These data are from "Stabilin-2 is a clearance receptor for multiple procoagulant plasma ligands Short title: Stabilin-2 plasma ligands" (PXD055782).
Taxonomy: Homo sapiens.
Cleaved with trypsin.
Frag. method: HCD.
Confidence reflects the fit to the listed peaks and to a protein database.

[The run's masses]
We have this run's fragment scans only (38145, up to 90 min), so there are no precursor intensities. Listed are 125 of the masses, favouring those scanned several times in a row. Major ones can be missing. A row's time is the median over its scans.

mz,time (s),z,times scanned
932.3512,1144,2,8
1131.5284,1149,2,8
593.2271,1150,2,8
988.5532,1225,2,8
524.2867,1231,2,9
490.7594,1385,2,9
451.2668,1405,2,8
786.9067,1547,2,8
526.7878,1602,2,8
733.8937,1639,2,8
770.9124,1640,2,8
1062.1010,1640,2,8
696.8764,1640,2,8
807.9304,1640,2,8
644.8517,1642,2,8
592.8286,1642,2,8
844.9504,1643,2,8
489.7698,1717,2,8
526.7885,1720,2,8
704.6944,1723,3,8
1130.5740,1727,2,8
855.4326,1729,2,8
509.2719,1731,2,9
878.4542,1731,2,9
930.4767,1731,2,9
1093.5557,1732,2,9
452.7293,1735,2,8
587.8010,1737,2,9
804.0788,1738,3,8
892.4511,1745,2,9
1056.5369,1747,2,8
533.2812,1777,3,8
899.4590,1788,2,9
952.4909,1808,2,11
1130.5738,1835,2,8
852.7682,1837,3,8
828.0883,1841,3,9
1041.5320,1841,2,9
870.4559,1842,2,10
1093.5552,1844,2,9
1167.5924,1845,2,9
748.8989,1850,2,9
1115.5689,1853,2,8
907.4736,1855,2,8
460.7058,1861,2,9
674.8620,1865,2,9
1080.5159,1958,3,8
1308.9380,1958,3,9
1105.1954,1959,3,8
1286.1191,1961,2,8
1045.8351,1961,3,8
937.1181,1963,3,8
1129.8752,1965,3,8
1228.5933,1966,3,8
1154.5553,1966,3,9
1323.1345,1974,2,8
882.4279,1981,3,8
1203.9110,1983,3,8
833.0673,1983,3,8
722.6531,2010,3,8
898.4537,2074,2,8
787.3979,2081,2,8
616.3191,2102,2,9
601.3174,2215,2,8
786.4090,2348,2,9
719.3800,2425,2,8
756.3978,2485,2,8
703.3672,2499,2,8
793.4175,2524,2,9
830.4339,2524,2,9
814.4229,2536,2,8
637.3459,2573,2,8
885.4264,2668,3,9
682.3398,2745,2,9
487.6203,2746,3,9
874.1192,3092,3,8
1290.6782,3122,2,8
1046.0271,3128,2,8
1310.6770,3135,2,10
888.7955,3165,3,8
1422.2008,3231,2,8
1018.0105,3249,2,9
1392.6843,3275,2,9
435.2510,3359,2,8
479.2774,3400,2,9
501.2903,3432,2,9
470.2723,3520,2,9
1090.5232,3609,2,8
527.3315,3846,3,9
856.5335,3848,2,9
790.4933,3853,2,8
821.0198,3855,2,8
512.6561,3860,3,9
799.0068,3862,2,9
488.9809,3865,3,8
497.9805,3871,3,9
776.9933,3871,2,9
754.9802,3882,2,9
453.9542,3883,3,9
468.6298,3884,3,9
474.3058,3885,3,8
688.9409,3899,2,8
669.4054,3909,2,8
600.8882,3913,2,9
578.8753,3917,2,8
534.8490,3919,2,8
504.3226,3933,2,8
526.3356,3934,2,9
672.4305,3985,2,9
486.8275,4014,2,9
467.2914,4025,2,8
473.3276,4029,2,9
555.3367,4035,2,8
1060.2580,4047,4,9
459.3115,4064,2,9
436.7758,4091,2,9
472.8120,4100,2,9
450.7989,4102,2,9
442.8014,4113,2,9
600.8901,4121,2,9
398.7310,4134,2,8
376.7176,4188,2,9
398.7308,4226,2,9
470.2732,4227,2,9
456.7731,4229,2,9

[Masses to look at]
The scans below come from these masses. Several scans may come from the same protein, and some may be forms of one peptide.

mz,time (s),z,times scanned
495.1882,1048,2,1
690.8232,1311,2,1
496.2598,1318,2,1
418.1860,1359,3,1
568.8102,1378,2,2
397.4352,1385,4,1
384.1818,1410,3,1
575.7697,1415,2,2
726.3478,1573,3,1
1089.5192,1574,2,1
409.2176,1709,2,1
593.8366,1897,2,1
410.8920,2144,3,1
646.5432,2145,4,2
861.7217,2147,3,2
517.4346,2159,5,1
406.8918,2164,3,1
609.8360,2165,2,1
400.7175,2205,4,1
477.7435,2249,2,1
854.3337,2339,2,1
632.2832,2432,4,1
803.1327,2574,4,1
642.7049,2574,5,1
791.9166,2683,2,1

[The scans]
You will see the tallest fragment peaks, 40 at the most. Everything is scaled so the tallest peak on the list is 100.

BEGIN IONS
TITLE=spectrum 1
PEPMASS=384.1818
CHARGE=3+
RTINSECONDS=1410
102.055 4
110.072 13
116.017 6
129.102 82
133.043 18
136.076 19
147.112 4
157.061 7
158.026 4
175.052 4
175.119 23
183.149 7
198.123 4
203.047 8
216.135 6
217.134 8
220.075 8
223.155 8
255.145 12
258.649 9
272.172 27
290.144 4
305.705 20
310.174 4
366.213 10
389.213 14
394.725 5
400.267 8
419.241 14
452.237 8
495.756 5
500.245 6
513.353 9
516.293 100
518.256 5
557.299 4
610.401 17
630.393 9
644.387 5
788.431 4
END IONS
Hits:
1) C(cam)SDGSKPFPR (prob. 99%)
Explained peaks: a1 = 133.043 | y1 = 175.119 | internal SK-H2O = 198.123 | internal SK = 216.135 | a2 = 220.075 | y2-NH3 = 255.145 | y4(2+) = 258.649 | y2 = 272.172 | y6(2+) = 366.213 | y7(2+) = 394.725 | y3 = 419.241 | y8(2+) = 452.237 | y9(2+) = 495.756 | y4 = 516.293 | y5 = 644.387

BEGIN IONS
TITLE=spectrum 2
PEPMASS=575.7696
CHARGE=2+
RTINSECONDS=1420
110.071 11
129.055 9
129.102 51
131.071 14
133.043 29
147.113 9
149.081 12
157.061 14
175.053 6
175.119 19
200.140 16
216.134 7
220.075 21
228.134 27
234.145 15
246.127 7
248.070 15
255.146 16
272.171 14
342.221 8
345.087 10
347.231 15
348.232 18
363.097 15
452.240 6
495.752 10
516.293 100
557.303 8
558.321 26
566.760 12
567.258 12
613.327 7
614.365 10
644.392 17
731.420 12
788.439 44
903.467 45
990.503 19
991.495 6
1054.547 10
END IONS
The same neutral mass as scan 1, in a different charge state and at about the same time. The peaks in common include scan 1's y1, y2, y4, y5, y8(2+) and y9(2+).
Hits:
1) C(cam)SDGSKPFPR (prob. 99%)
Explained peaks: a1 = 133.043 | y1 = 175.119 | internal SK = 216.134 | a2 = 220.075 | b2 = 248.070 | y2-NH3 = 255.146 | y2 = 272.171 | b3-H2O = 345.087 | b3 = 363.097 | y8(2+) = 452.240 | y9(2+) = 495.752 | y4 = 516.293 | precursor-H2O(2+) = 566.760 | precursor-NH3(2+) = 567.258 | y5 = 644.392 | y6 = 731.420 | y7 = 788.439 | y8 = 903.467 | y9 = 990.503

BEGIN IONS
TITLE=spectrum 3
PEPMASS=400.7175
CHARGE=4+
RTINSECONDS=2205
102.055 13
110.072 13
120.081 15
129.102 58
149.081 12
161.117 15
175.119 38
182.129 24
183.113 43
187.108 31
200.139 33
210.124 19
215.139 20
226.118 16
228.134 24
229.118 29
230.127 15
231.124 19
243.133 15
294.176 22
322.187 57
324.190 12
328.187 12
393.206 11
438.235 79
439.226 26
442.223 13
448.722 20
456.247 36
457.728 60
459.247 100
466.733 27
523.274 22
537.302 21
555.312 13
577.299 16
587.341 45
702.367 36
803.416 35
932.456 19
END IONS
Hits:
1) QVIDVLETDKHFR (prob. 99%)
Explained peaks: imm(E) = 102.055 | imm(H) = 110.072 | imm(F) = 120.081 | y1 = 175.119 | a2 = 200.139 | b2-H2O = 210.124 | internal LE-CO = 215.139 | b2 = 228.134 | internal ID = 229.118 | y3(2+) = 230.127 | internal LE = 243.133 | y4(2+) = 294.176 | y2 = 322.187 | b3-NH3 = 324.190 | internal VID = 328.187 | y6-H2O(2+) = 393.206 | b4-H2O = 438.235 | y3-NH3 = 442.223 | b4 = 456.247 | y7-H2O(2+) = 457.728 | y3 = 459.247 | y7(2+) = 466.733 | y8(2+) = 523.274 | b5-H2O = 537.302 | b5 = 555.312 | y4 = 587.341 | y5 = 702.367 | y6 = 803.416 | y7 = 932.456

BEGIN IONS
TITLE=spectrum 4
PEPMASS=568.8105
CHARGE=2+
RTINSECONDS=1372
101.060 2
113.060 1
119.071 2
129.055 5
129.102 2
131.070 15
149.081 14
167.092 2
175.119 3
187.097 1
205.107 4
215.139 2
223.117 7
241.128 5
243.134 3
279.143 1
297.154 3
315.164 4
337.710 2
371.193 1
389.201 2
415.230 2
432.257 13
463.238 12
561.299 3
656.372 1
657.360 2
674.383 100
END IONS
Hits:
1) KYNGLEEKR (prob. 65%)
Explained peaks: y1 = 175.119 | internal LE-CO = 215.139 | internal LE = 243.134 | y3-NH3 = 415.230 | y3 = 432.257 | y4 = 561.299 | y5-H2O = 656.372 | y5-NH3 = 657.360 | y5 = 674.383

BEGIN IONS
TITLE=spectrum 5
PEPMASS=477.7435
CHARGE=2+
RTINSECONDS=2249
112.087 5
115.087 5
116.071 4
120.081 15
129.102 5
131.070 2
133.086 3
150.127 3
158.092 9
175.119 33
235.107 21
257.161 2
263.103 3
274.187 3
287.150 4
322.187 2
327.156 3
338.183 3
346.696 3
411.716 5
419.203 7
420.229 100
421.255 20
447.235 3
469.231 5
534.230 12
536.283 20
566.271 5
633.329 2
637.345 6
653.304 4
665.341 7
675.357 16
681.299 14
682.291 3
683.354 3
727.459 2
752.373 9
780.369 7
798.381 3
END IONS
Hits:
1) DFRDFVR (prob. 99%)
Explained peaks: imm(R-NH3) = 112.087 | imm(F) = 120.081 | y1-NH3 = 158.092 | y1 = 175.119 | a2 = 235.107 | y2-NH3 = 257.161 | b2 = 263.103 | y2 = 274.187 | y5-NH3(2+) = 338.183 | y5(2+) = 346.696 | y6-NH3(2+) = 411.716 | b3 = 419.203 | y6(2+) = 420.229 | y3 = 421.255 | precursor-NH3(2+) = 469.231 | b4 = 534.230 | y4 = 536.283 | internal FRDF = 566.271 | a5 = 653.304 | y5-NH3 = 675.357 | b5 = 681.299 | a6 = 752.373 | b6 = 780.369

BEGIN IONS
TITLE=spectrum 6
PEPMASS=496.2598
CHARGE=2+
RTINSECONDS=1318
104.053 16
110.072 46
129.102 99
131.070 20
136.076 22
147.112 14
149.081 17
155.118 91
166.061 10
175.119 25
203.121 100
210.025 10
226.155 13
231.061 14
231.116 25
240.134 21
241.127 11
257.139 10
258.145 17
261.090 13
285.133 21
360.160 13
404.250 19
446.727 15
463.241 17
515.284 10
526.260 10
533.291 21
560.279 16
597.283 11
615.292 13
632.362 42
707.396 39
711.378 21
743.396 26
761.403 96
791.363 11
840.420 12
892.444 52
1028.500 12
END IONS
Hits:
1) VMEVEKEK (prob. 99%)
Explained peaks: imm(M) = 104.053 | y1-H2O = 129.102 | y1 = 147.112 | a2 = 203.121 | b2 = 231.116 | y2-H2O = 258.145 | internal ME = 261.090 | b3 = 360.160 | y3 = 404.250 | y7(2+) = 446.727 | y4-H2O = 515.284 | y4 = 533.291 | y5 = 632.362 | y6-H2O = 743.396 | y6 = 761.403 | y7 = 892.444
Likely also present: VNDESTEGKTSYR, 3+, precursor 495.90. Ions: y1 = 175.119 | y4 = 526.260 | y6 = 711.378 | y7 = 840.420 | y9 = 1028.500

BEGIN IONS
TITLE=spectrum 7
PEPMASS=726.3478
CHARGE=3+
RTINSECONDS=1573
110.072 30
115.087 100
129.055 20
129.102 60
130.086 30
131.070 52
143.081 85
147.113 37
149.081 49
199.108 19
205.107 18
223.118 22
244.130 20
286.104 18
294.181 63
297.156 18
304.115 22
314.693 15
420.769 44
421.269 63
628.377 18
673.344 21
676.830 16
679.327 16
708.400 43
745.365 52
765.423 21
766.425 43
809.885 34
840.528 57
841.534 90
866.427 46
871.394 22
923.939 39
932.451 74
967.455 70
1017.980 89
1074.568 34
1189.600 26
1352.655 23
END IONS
Hits:
1) AATSDLEHYDKTRHEEFK (prob. 99%)
Explained peaks: imm(H) = 110.072 | a2 = 115.087 | y1-H2O = 129.102 | y1-NH3 = 130.086 | b2 = 143.081 | y1 = 147.113 | b3 = 244.130 | internal TSD-H2O = 286.104 | y2 = 294.181 | internal TSD = 304.115 | y10(2+) = 676.830 | y11(2+) = 745.365 | y12(2+) = 809.885 | y13(2+) = 866.427 | y14(2+) = 923.939 | y15(2+) = 967.455 | y16(2+) = 1017.980 | y8 = 1074.568 | y9 = 1189.600 | y10 = 1352.655

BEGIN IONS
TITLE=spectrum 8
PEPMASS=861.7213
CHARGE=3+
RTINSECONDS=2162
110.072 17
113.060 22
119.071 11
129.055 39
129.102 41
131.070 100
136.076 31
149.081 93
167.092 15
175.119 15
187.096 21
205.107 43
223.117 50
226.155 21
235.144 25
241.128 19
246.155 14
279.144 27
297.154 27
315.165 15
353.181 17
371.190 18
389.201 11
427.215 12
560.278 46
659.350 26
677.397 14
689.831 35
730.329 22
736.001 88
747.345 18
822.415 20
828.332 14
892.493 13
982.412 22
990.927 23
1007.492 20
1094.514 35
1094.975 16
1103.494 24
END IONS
Hits:
1) VYDPKNEEDDM(cam)VEMEEERLR (prob. 10%)
2) VYDPKNEEDDMVEM(cam)EEERLR (prob. 10%)
3) VYDPKNEEDDMVEMEEE(cam)RLR (prob. 5%)
4) VYDPKNEEDDMVE(cam)MEEERLR (prob. 5%)
The fragments leave the site open.
Explained peaks, taking the likeliest candidate: imm(Y) = 136.076 | y1 = 175.119 | a2 = 235.144 | y10(2+) = 689.831 | y17(3+) = 736.001 | y11(2+) = 747.345 | y15-NH3(2+) = 982.412 | y15(2+) = 990.927 | y17-NH3(2+) = 1094.975 | y17(2+) = 1103.494

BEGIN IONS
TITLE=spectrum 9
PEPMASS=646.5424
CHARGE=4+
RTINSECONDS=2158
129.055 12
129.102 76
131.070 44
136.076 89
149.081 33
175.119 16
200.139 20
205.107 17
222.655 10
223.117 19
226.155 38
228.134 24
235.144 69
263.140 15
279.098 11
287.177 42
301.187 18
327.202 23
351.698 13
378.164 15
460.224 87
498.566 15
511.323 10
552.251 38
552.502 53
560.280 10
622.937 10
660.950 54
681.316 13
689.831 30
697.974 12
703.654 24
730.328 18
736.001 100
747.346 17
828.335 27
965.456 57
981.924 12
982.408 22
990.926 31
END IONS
Hits:
1) VYDPKNEEDDM(cam)VEMEEERLR (prob. 25%)
2) VYDPKNEEDDMVEM(cam)EEERLR (prob. 15%)
3) VYDPKNEEDDMVE(cam)MEEERLR (prob. 10%)
4) VYDPKNEEDDMVEME(cam)EERLR (prob. 10%)
The fragments leave the site open.
Explained peaks, taking the likeliest candidate: imm(Y) = 136.076 | y1 = 175.119 | y3(2+) = 222.655 | internal PK = 226.155 | a2 = 235.144 | b2 = 263.140 | internal YD = 279.098 | y4(2+) = 287.177 | y5(2+) = 351.698 | b3 = 378.164 | y10(3+) = 460.224 | y11(3+) = 498.566 | y17(4+) = 552.251 | y17(4+) isotope = 552.502 | y14(3+) = 622.937 | y15(3+) = 660.950 | y10-NH3(2+) = 681.316 | y10(2+) = 689.831 | y16(3+) = 703.654 | y17(3+) = 736.001 | y11(2+) = 747.346 | y15-H2O(2+) = 981.924 | y15-NH3(2+) = 982.408 | y15(2+) = 990.926

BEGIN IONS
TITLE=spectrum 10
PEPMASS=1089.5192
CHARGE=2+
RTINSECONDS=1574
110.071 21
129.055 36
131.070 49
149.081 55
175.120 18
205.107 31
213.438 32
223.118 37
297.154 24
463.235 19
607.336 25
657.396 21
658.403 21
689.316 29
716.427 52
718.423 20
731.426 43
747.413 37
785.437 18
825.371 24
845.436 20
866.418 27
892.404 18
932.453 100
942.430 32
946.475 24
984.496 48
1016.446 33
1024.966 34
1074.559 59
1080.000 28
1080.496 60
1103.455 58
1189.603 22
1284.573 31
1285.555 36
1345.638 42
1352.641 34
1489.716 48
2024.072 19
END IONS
Hits:
1) AATSDLEHYDKTRHEEFK via the M+1 peak (prob. 99%)
Explained peaks: imm(H) = 110.071 | y5 = 689.316 | b8 = 825.371 | y6 = 845.436 | y13(2+) = 866.418 | b16(2+) = 942.430 | y7 = 946.475 | y8 = 1074.559 | precursor-H2O(2+) = 1080.000 | precursor-NH3(2+) = 1080.496 | b10 = 1103.455 | y9 = 1189.603 | y10 = 1352.641 | y11 = 1489.716

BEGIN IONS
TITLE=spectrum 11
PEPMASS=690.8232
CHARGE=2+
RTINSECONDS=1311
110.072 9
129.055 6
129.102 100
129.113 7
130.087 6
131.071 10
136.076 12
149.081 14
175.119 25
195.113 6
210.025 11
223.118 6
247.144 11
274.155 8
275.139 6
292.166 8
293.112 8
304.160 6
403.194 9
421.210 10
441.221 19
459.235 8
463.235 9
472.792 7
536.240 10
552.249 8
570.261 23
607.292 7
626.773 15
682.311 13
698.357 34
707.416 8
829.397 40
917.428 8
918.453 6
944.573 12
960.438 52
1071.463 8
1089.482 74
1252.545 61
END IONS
Hits:
1) KYEMMKEHER (prob. 99%)
Explained peaks: imm(H) = 110.072 | imm(R) = 129.113 | imm(Y) = 136.076 | y1 = 175.119 | b2-H2O = 274.155 | b2-NH3 = 275.139 | b2 = 292.166 | internal YE = 293.112 | y2 = 304.160 | b3-H2O = 403.194 | b3 = 421.210 | y3 = 441.221 | y8-H2O(2+) = 536.240 | b4 = 552.249 | y4 = 570.261 | y9(2+) = 626.773 | precursor-NH3(2+) = 682.311 | y5 = 698.357 | y6 = 829.397 | y7 = 960.438 | y8-H2O = 1071.463 | y8 = 1089.482 | y9 = 1252.545

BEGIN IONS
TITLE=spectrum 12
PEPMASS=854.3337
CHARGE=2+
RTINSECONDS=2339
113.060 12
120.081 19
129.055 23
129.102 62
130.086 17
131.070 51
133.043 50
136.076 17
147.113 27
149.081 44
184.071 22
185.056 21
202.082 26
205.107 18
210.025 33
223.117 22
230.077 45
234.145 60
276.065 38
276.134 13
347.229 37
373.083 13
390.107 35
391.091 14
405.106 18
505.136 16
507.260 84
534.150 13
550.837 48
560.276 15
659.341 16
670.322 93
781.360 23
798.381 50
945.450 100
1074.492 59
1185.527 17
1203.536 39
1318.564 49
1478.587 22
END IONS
Hits:
1) NDC(cam)DEEFQYC(cam)LSK (prob. 99%)
Explained peaks: imm(F) = 120.081 | y1-H2O = 129.102 | y1-NH3 = 130.086 | imm(C(cam)) = 133.043 | imm(Y) = 136.076 | y1 = 147.113 | a2 = 202.082 | b2 = 230.077 | y2 = 234.145 | internal DC(cam) = 276.065 | internal FQ = 276.134 | y3 = 347.229 | b3-NH3 = 373.083 | b3 = 390.107 | internal DC(cam)D = 391.091 | internal C(cam)DE = 405.106 | b4 = 505.136 | y4 = 507.260 | internal C(cam)DEE = 534.150 | y5 = 670.322 | y6-NH3 = 781.360 | y6 = 798.381 | y7 = 945.450 | y8 = 1074.492 | y9-H2O = 1185.527 | y9 = 1203.536 | y10 = 1318.564 | y11 = 1478.587

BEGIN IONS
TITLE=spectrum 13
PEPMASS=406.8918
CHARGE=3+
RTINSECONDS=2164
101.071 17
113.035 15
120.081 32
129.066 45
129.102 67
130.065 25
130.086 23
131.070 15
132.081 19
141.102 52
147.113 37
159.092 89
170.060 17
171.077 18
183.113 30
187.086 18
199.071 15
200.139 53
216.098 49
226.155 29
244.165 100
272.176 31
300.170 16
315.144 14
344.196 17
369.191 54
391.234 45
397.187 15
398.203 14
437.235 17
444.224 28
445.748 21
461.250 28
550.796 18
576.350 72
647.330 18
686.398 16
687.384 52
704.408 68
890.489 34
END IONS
Hits:
1) TNLWQGKFPK (prob. 99%)
Explained peaks: imm(Q) = 101.071 | imm(F) = 120.081 | y1-H2O = 129.102 | y1-NH3 = 130.086 | y1 = 147.113 | imm(W) = 159.092 | b2-NH3 = 199.071 | b2 = 216.098 | y2-H2O = 226.155 | y2 = 244.165 | internal LW-CO = 272.176 | internal LW = 300.170 | internal WQ = 315.144 | y6-NH3(2+) = 344.196 | y3 = 391.234 | y7-NH3(2+) = 437.235 | y7(2+) = 445.748 | internal QGKF = 461.250 | y9-NH3(2+) = 550.796 | y5 = 576.350 | y6-NH3 = 687.384 | y6 = 704.408 | y7 = 890.489

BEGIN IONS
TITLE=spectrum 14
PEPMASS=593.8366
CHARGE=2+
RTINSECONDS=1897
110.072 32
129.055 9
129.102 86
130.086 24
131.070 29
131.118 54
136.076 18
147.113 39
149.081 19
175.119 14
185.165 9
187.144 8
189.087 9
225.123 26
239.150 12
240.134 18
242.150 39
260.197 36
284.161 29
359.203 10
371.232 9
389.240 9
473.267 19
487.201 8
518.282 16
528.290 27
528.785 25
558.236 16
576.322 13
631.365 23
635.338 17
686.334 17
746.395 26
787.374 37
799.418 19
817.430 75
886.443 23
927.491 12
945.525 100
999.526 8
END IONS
Hits:
1) LQKADIEEIK (prob. 99%)
Explained peaks: y1-H2O = 129.102 | y1-NH3 = 130.086 | y1 = 147.113 | b2-NH3 = 225.123 | b2 = 242.150 | y2 = 260.197 | y3-H2O = 371.232 | y3 = 389.240 | y8(2+) = 473.267 | internal DIEE = 487.201 | y4 = 518.282 | y9-H2O(2+) = 528.290 | y9-NH3(2+) = 528.785 | y5 = 631.365 | y6 = 746.395 | y7-H2O = 799.418 | y7 = 817.430 | y8 = 945.525

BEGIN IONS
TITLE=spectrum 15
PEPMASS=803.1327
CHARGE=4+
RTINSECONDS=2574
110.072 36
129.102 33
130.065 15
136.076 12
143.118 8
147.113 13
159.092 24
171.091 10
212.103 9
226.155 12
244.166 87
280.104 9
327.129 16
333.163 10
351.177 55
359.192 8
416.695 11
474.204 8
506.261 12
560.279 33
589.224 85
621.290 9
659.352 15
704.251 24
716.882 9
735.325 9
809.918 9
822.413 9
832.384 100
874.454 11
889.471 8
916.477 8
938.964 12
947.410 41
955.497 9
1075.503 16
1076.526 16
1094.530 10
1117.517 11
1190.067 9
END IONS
Hits:
1) VNHPGSKDQLKEVWEETDGLDPNDFDPK (prob. 99%)
Explained peaks: imm(H) = 110.072 | y1-H2O = 129.102 | y1 = 147.113 | imm(W) = 159.092 | internal PN = 212.103 | y2-H2O = 226.155 | y2 = 244.166 | internal DPN = 327.129 | b3-H2O = 333.163 | b3 = 351.177 | y3 = 359.192 | y7(2+) = 416.695 | y8(2+) = 474.204 | y4 = 506.261 | internal PNDFD = 589.224 | y5 = 621.290 | b13(2+) = 716.882 | y6 = 735.325 | b14(2+) = 809.918 | y7 = 832.384 | b16(2+) = 938.964 | y8 = 947.410 | b19(2+) = 1075.503 | y10 = 1117.517

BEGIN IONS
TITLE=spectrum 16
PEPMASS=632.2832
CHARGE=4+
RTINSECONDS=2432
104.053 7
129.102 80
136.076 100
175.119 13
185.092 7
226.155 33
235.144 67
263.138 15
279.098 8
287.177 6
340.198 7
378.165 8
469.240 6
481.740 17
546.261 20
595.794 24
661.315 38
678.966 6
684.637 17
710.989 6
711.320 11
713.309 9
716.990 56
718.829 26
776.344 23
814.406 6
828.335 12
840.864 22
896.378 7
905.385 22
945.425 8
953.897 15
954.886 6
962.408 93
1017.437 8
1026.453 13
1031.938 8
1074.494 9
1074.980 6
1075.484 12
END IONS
Hits:
1) VYDPKNEEDDMVEMEEERLR (prob. 99%)
Explained peaks: imm(M) = 104.053 | imm(Y) = 136.076 | y1 = 175.119 | internal PK = 226.155 | a2 = 235.144 | b2 = 263.138 | internal YD = 279.098 | y4(2+) = 287.177 | internal PKN = 340.198 | b3 = 378.165 | internal PKNE = 469.240 | y7(2+) = 481.740 | y8(2+) = 546.261 | y9(2+) = 595.794 | y10(2+) = 661.315 | y16(3+) = 684.637 | internal PKNEED = 713.309 | y17(3+) = 716.990 | y11(2+) = 718.829 | y12(2+) = 776.344 | y6-NH3 = 814.406 | y13(2+) = 840.864 | y14-H2O(2+) = 896.378 | y14(2+) = 905.385 | y15-NH3(2+) = 953.897 | y15(2+) = 962.408 | y16(2+) = 1026.453 | y8-NH3 = 1074.494 | y17(2+) = 1074.980 | y17(2+) isotope = 1075.484

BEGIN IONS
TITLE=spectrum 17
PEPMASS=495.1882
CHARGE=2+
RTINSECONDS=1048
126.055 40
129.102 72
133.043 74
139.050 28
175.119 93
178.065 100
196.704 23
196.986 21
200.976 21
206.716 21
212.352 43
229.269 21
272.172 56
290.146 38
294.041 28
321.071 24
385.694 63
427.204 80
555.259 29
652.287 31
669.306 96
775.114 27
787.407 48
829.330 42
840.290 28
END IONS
Hits:
1) C(cam)C(cam)NQHDR (prob. 99%)
Explained peaks: a1 = 133.043 | y1 = 175.119 | y2 = 290.146 | b2 = 321.071 | y3 = 427.204 | y4 = 555.259 | y5-NH3 = 652.287 | y5 = 669.306 | y6 = 829.330

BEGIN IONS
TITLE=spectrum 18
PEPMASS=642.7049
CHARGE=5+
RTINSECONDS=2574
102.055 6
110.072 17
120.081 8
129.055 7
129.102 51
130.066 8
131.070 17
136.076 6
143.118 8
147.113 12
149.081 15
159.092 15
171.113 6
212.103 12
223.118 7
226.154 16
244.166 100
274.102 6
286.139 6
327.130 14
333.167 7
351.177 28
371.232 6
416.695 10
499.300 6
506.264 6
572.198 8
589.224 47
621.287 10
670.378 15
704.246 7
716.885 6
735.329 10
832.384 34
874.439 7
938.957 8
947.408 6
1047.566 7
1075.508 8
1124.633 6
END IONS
Same neutral mass as scan 15, at another charge and at about the same time. Recurring here: scan 15's y1, y2, y4, y5, y6, y7, y7(2+) and y8.
Hits:
1) VNHPGSKDQLKEVWEETDGLDPNDFDPK (prob. 90%)
Explained peaks: imm(E) = 102.055 | imm(H) = 110.072 | imm(F) = 120.081 | y1-H2O = 129.102 | internal GL-CO = 143.118 | y1 = 147.113 | imm(W) = 159.092 | internal GL = 171.113 | internal PN = 212.103 | y2-H2O = 226.154 | y2 = 244.166 | internal TDG = 274.102 | internal DGL = 286.139 | internal DPN = 327.130 | b3-H2O = 333.167 | b3 = 351.177 | y7(2+) = 416.695 | y4 = 506.264 | internal PNDFD = 589.224 | y5 = 621.287 | b13(2+) = 716.885 | y6 = 735.329 | y7 = 832.384 | b15(2+) = 874.439 | b16(2+) = 938.957 | y8 = 947.408 | b19(2+) = 1075.508

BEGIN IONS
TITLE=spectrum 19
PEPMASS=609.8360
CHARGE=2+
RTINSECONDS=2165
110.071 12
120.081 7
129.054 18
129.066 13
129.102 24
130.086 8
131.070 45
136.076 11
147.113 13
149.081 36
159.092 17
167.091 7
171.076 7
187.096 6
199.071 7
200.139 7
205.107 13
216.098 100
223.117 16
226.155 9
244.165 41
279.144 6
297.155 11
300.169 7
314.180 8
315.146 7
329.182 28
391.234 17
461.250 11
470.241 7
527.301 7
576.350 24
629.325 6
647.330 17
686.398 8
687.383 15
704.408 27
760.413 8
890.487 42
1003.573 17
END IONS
The same neutral mass as scan 13, at another charge and at about the same time. Shared peaks include scan 13's b2, y1, y2, y3, y5, y6 and y7.
Hits:
1) TNLWQGKFPK (prob. 99%)
Explained peaks: imm(F) = 120.081 | y1-H2O = 129.102 | y1-NH3 = 130.086 | y1 = 147.113 | imm(W) = 159.092 | b2-NH3 = 199.071 | b2 = 216.098 | y2-H2O = 226.155 | y2 = 244.165 | internal LW = 300.169 | internal QGK = 314.180 | internal WQ = 315.146 | b3 = 329.182 | y3 = 391.234 | internal QGKF = 461.250 | y5 = 576.350 | y6-NH3 = 687.383 | y6 = 704.408 | y7 = 890.487 | y8 = 1003.573

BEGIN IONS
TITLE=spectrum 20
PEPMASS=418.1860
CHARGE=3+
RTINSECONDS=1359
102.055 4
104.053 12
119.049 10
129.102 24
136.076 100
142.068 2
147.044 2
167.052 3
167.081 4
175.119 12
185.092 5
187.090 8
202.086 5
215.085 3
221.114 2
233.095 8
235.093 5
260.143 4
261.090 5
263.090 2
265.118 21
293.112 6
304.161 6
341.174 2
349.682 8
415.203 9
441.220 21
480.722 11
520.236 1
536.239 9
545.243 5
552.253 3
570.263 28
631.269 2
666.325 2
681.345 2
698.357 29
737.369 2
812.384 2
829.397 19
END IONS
Compared with scan 11, the neutral mass is about 128.10 Da lighter. Shared peaks include scan 11's y1, y2, y3, y4, y5 and y6. Shifted by that mass: that scan's b3 to 293.112 (b2 here).
Hits:
1) YEMMKEHER (prob. 99%)
Explained peaks: imm(E) = 102.055 | imm(M) = 104.053 | imm(Y) = 136.076 | y1 = 175.119 | y3(2+) = 221.114 | internal EM-CO = 233.095 | internal MM-CO = 235.093 | internal MK = 260.143 | internal EM = 261.090 | internal MM = 263.090 | a2 = 265.118 | b2 = 293.112 | y2 = 304.161 | y5(2+) = 349.682 | y6(2+) = 415.203 | y3 = 441.220 | y7(2+) = 480.722 | y8-H2O(2+) = 536.239 | y8(2+) = 545.243 | y4-H2O = 552.253 | y4 = 570.263 | y5 = 698.357 | y6 = 829.397

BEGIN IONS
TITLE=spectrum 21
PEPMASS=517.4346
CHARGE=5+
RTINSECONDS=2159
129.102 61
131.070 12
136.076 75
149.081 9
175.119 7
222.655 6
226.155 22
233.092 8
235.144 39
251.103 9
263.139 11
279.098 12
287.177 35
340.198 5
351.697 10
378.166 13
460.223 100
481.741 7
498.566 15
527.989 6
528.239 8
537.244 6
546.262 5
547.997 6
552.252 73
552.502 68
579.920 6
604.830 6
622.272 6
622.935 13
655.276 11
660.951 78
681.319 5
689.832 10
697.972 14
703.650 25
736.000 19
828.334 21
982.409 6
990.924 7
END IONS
Hits:
1) VYDPKNEEDDM(cam)VEMEEERLR (prob. 50%)
2) VYDPKNEE(cam)DDMVEMEEERLR (prob. 5%)
3) VYDPKNE(cam)EDDMVEMEEERLR (prob. 5%)
The fragments leave the site open.
Explained peaks, taking the likeliest candidate: imm(Y) = 136.076 | y1 = 175.119 | y3(2+) = 222.655 | internal PK = 226.155 | a2 = 235.144 | internal YD-CO = 251.103 | b2 = 263.139 | internal YD = 279.098 | y4(2+) = 287.177 | internal PKN = 340.198 | y5(2+) = 351.697 | b3 = 378.166 | y10(3+) = 460.223 | y7(2+) = 481.741 | y11(3+) = 498.566 | y8(2+) = 546.262 | y13(3+) = 579.920 | y14(3+) = 622.935 | y15(3+) = 660.951 | y10-NH3(2+) = 681.319 | y10(2+) = 689.832 | y16(3+) = 703.650 | y17(3+) = 736.000 | y15-NH3(2+) = 982.409 | y15(2+) = 990.924

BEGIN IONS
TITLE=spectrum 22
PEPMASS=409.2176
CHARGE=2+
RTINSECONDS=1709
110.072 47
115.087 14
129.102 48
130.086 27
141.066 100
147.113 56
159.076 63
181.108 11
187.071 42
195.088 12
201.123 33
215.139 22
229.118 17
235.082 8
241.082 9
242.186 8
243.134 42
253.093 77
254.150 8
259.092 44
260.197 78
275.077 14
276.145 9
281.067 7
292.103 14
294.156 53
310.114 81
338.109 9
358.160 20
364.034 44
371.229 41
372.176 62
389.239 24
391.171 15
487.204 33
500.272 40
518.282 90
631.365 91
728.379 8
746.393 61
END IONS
Against scan 14, the neutral mass is about 369.24 Da lighter. Shared peaks include scan 14's y1, y2, y3, y4, y5 and y6.
Hits:
1) ADIEEIK (prob. 99%)
Explained peaks: y1-H2O = 129.102 | y1-NH3 = 130.086 | y1 = 147.113 | a2 = 159.076 | b2 = 187.071 | internal DI-CO = 201.123 | internal IE-CO = 215.139 | internal DI = 229.118 | internal EE-H2O = 241.082 | y2-H2O = 242.186 | internal IE = 243.134 | internal EE = 259.092 | y2 = 260.197 | internal DIE = 358.160 | y3-H2O = 371.229 | internal IEE = 372.176 | y3 = 389.239 | internal DIEE = 487.204 | y4-H2O = 500.272 | y4 = 518.282 | y5 = 631.365 | y6-H2O = 728.379 | y6 = 746.393

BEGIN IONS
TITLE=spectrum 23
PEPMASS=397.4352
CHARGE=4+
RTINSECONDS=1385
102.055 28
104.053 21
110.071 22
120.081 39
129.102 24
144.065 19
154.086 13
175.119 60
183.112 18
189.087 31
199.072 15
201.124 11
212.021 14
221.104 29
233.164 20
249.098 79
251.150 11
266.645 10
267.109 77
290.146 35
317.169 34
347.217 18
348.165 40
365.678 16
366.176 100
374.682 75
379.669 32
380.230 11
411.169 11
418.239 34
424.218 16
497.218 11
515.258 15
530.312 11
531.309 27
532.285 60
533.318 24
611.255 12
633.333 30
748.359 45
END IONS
Hits:
1) EHVMNEVDTNKDR (prob. 99%)
Explained peaks: a1 = 102.055 | imm(M) = 104.053 | imm(H) = 110.071 | y1 = 175.119 | b2-H2O = 249.098 | y4(2+) = 266.645 | b2 = 267.109 | y2 = 290.146 | y5(2+) = 317.169 | b3-H2O = 348.165 | y6-H2O(2+) = 365.678 | b3 = 366.176 | y6(2+) = 374.682 | y3 = 418.239 | y7(2+) = 424.218 | b4 = 497.218 | y4-NH3 = 515.258 | y4 = 532.285 | b5 = 611.255 | y5 = 633.333 | y6 = 748.359

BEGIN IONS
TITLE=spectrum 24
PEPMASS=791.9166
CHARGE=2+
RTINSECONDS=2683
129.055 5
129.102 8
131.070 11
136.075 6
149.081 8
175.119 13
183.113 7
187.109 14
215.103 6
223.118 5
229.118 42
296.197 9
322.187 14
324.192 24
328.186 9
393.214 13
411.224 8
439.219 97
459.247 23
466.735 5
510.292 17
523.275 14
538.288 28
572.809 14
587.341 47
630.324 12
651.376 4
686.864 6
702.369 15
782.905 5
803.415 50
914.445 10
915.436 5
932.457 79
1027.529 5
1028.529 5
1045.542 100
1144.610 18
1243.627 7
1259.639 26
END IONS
Against scan 3, the neutral mass is about 17.02 Da lighter. The peaks in common include scan 3's y2, y3, y4, y5, y6, y7, y7(2+) and y8(2+). Shifted by that mass: that scan's b4 to 439.219, b5 to 538.288.
Hits:
1) (pyro)-QVIDVLETDKHFR (prob. 99%)
Explained peaks: y1 = 175.119 | a2 = 183.113 | internal DV-CO = 187.109 | internal DV = 215.103 | internal ID = 229.118 | a3 = 296.197 | y2 = 322.187 | b3 = 324.192 | internal VID = 328.186 | a4 = 411.224 | b4 = 439.219 | y3 = 459.247 | y7(2+) = 466.735 | a5 = 510.292 | y8(2+) = 523.275 | b5 = 538.288 | y9(2+) = 572.809 | y4 = 587.341 | y10(2+) = 630.324 | b6 = 651.376 | y11(2+) = 686.864 | y5 = 702.369 | precursor-H2O(2+) = 782.905 | y6 = 803.415 | y7-H2O = 914.445 | y7-NH3 = 915.436 | y7 = 932.457 | y8-H2O = 1027.529 | y8-H2O isotope = 1028.529 | y8 = 1045.542 | y9 = 1144.610 | b11-H2O = 1243.627 | y10 = 1259.639

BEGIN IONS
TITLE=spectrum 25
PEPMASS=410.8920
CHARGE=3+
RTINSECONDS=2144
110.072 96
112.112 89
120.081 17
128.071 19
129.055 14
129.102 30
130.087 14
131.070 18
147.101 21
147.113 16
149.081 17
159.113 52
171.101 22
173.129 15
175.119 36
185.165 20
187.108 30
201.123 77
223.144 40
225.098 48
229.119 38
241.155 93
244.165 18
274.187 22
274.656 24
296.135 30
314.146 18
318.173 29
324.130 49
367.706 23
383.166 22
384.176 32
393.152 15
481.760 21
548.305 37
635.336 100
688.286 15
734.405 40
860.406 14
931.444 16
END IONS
Hits:
1) (+26)-ELDLVSHHVR (prob. 85%)
Explained peaks: imm(H) = 110.072 | a1 = 128.071 | internal VS-CO = 159.113 | y1 = 175.119 | internal VS = 187.108 | internal LD-CO = 201.123 | internal SH = 225.098 | internal LD = 229.119 | a2 = 241.155 | y2 = 274.187 | y4(2+) = 274.656 | y5(2+) = 318.173 | y6(2+) = 367.706 | b3 = 384.176 | y8(2+) = 481.760 | y4 = 548.305 | y5 = 635.336 | y6 = 734.405

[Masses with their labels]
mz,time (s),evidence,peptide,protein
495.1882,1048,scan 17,C(cam)C(cam)NQHDR,PLA2G12A
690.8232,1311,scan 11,KYEMMKEHER,NUCB2
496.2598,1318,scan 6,VMEVEKEK,SUCO
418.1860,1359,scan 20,YEMMKEHER,NUCB2
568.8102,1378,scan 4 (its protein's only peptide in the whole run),KYNGLEEKR (uncertain),"ARID4B, if the peptide is right (rests on one peptide)"
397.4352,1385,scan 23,EHVMNEVDTNKDR,NUCB2
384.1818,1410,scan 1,C(cam)SDGSKPFPR,PLA2G12A
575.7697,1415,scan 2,C(cam)SDGSKPFPR,PLA2G12A
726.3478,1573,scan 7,AATSDLEHYDKTRHEEFK,NUCB2
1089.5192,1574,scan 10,AATSDLEHYDKTRHEEFK via the M+1 peak,NUCB2
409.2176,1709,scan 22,ADIEEIK,NUCB2
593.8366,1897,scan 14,LQKADIEEIK,NUCB2
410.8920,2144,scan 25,(+26)-ELDLVSHHVR,NUCB2
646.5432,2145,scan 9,VYDPKNEEDDM(cam)VEMEEERLR (only a guess),"NUCB2, if the peptide is right"
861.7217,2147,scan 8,VYDPKNEEDDM(cam)VEMEEERLR (only a guess),"NUCB2, if the peptide is right"
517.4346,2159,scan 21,VYDPKNEEDDM(cam)VEMEEERLR (only a guess),"NUCB2, if the peptide is right"
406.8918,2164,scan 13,TNLWQGKFPK,SUMF2
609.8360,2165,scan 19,TNLWQGKFPK,SUMF2
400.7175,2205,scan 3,QVIDVLETDKHFR,NUCB2
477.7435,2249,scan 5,DFRDFVR,SUMF2
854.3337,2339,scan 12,NDC(cam)DEEFQYC(cam)LSK,PLA2G12A
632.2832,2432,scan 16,VYDPKNEEDDMVEMEEERLR,NUCB2
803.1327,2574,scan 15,VNHPGSKDQLKEVWEETDGLDPNDFDPK,NUCB2
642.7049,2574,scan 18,VNHPGSKDQLKEVWEETDGLDPNDFDPK,NUCB2
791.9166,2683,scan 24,(pyro)-QVIDVLETDKHFR,NUCB2

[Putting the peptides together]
- Scans 1, 2, 12 and 17: 3 peptides of Group XIIA secretory phospholipase A2 (PLA2G12A, Q9BZM1). These scans cover residues 67-76, 106-112 and 122-134 of its 189 residues.
- Scans 3, 7, 10, 11, 14, 15, 16, 18, 20, 22, 23, 24 and 25: 10 peptides of Nucleobindin-2 (NUCB2, P80303). These scans cover residues 60-72, 75-84, 91-100, 161-188, 220-247, 277-296 and 299-311 of its 420 residues. Scans 8, 9 and 21 may belong here too.
- Scans 5, 13 and 19: 2 peptides of Inactive C-alpha-formylglycine-generating enzyme 2 (SUMF2, Q8NBJ7). These scans cover residues 73-79 and 193-202 of its 301 residues.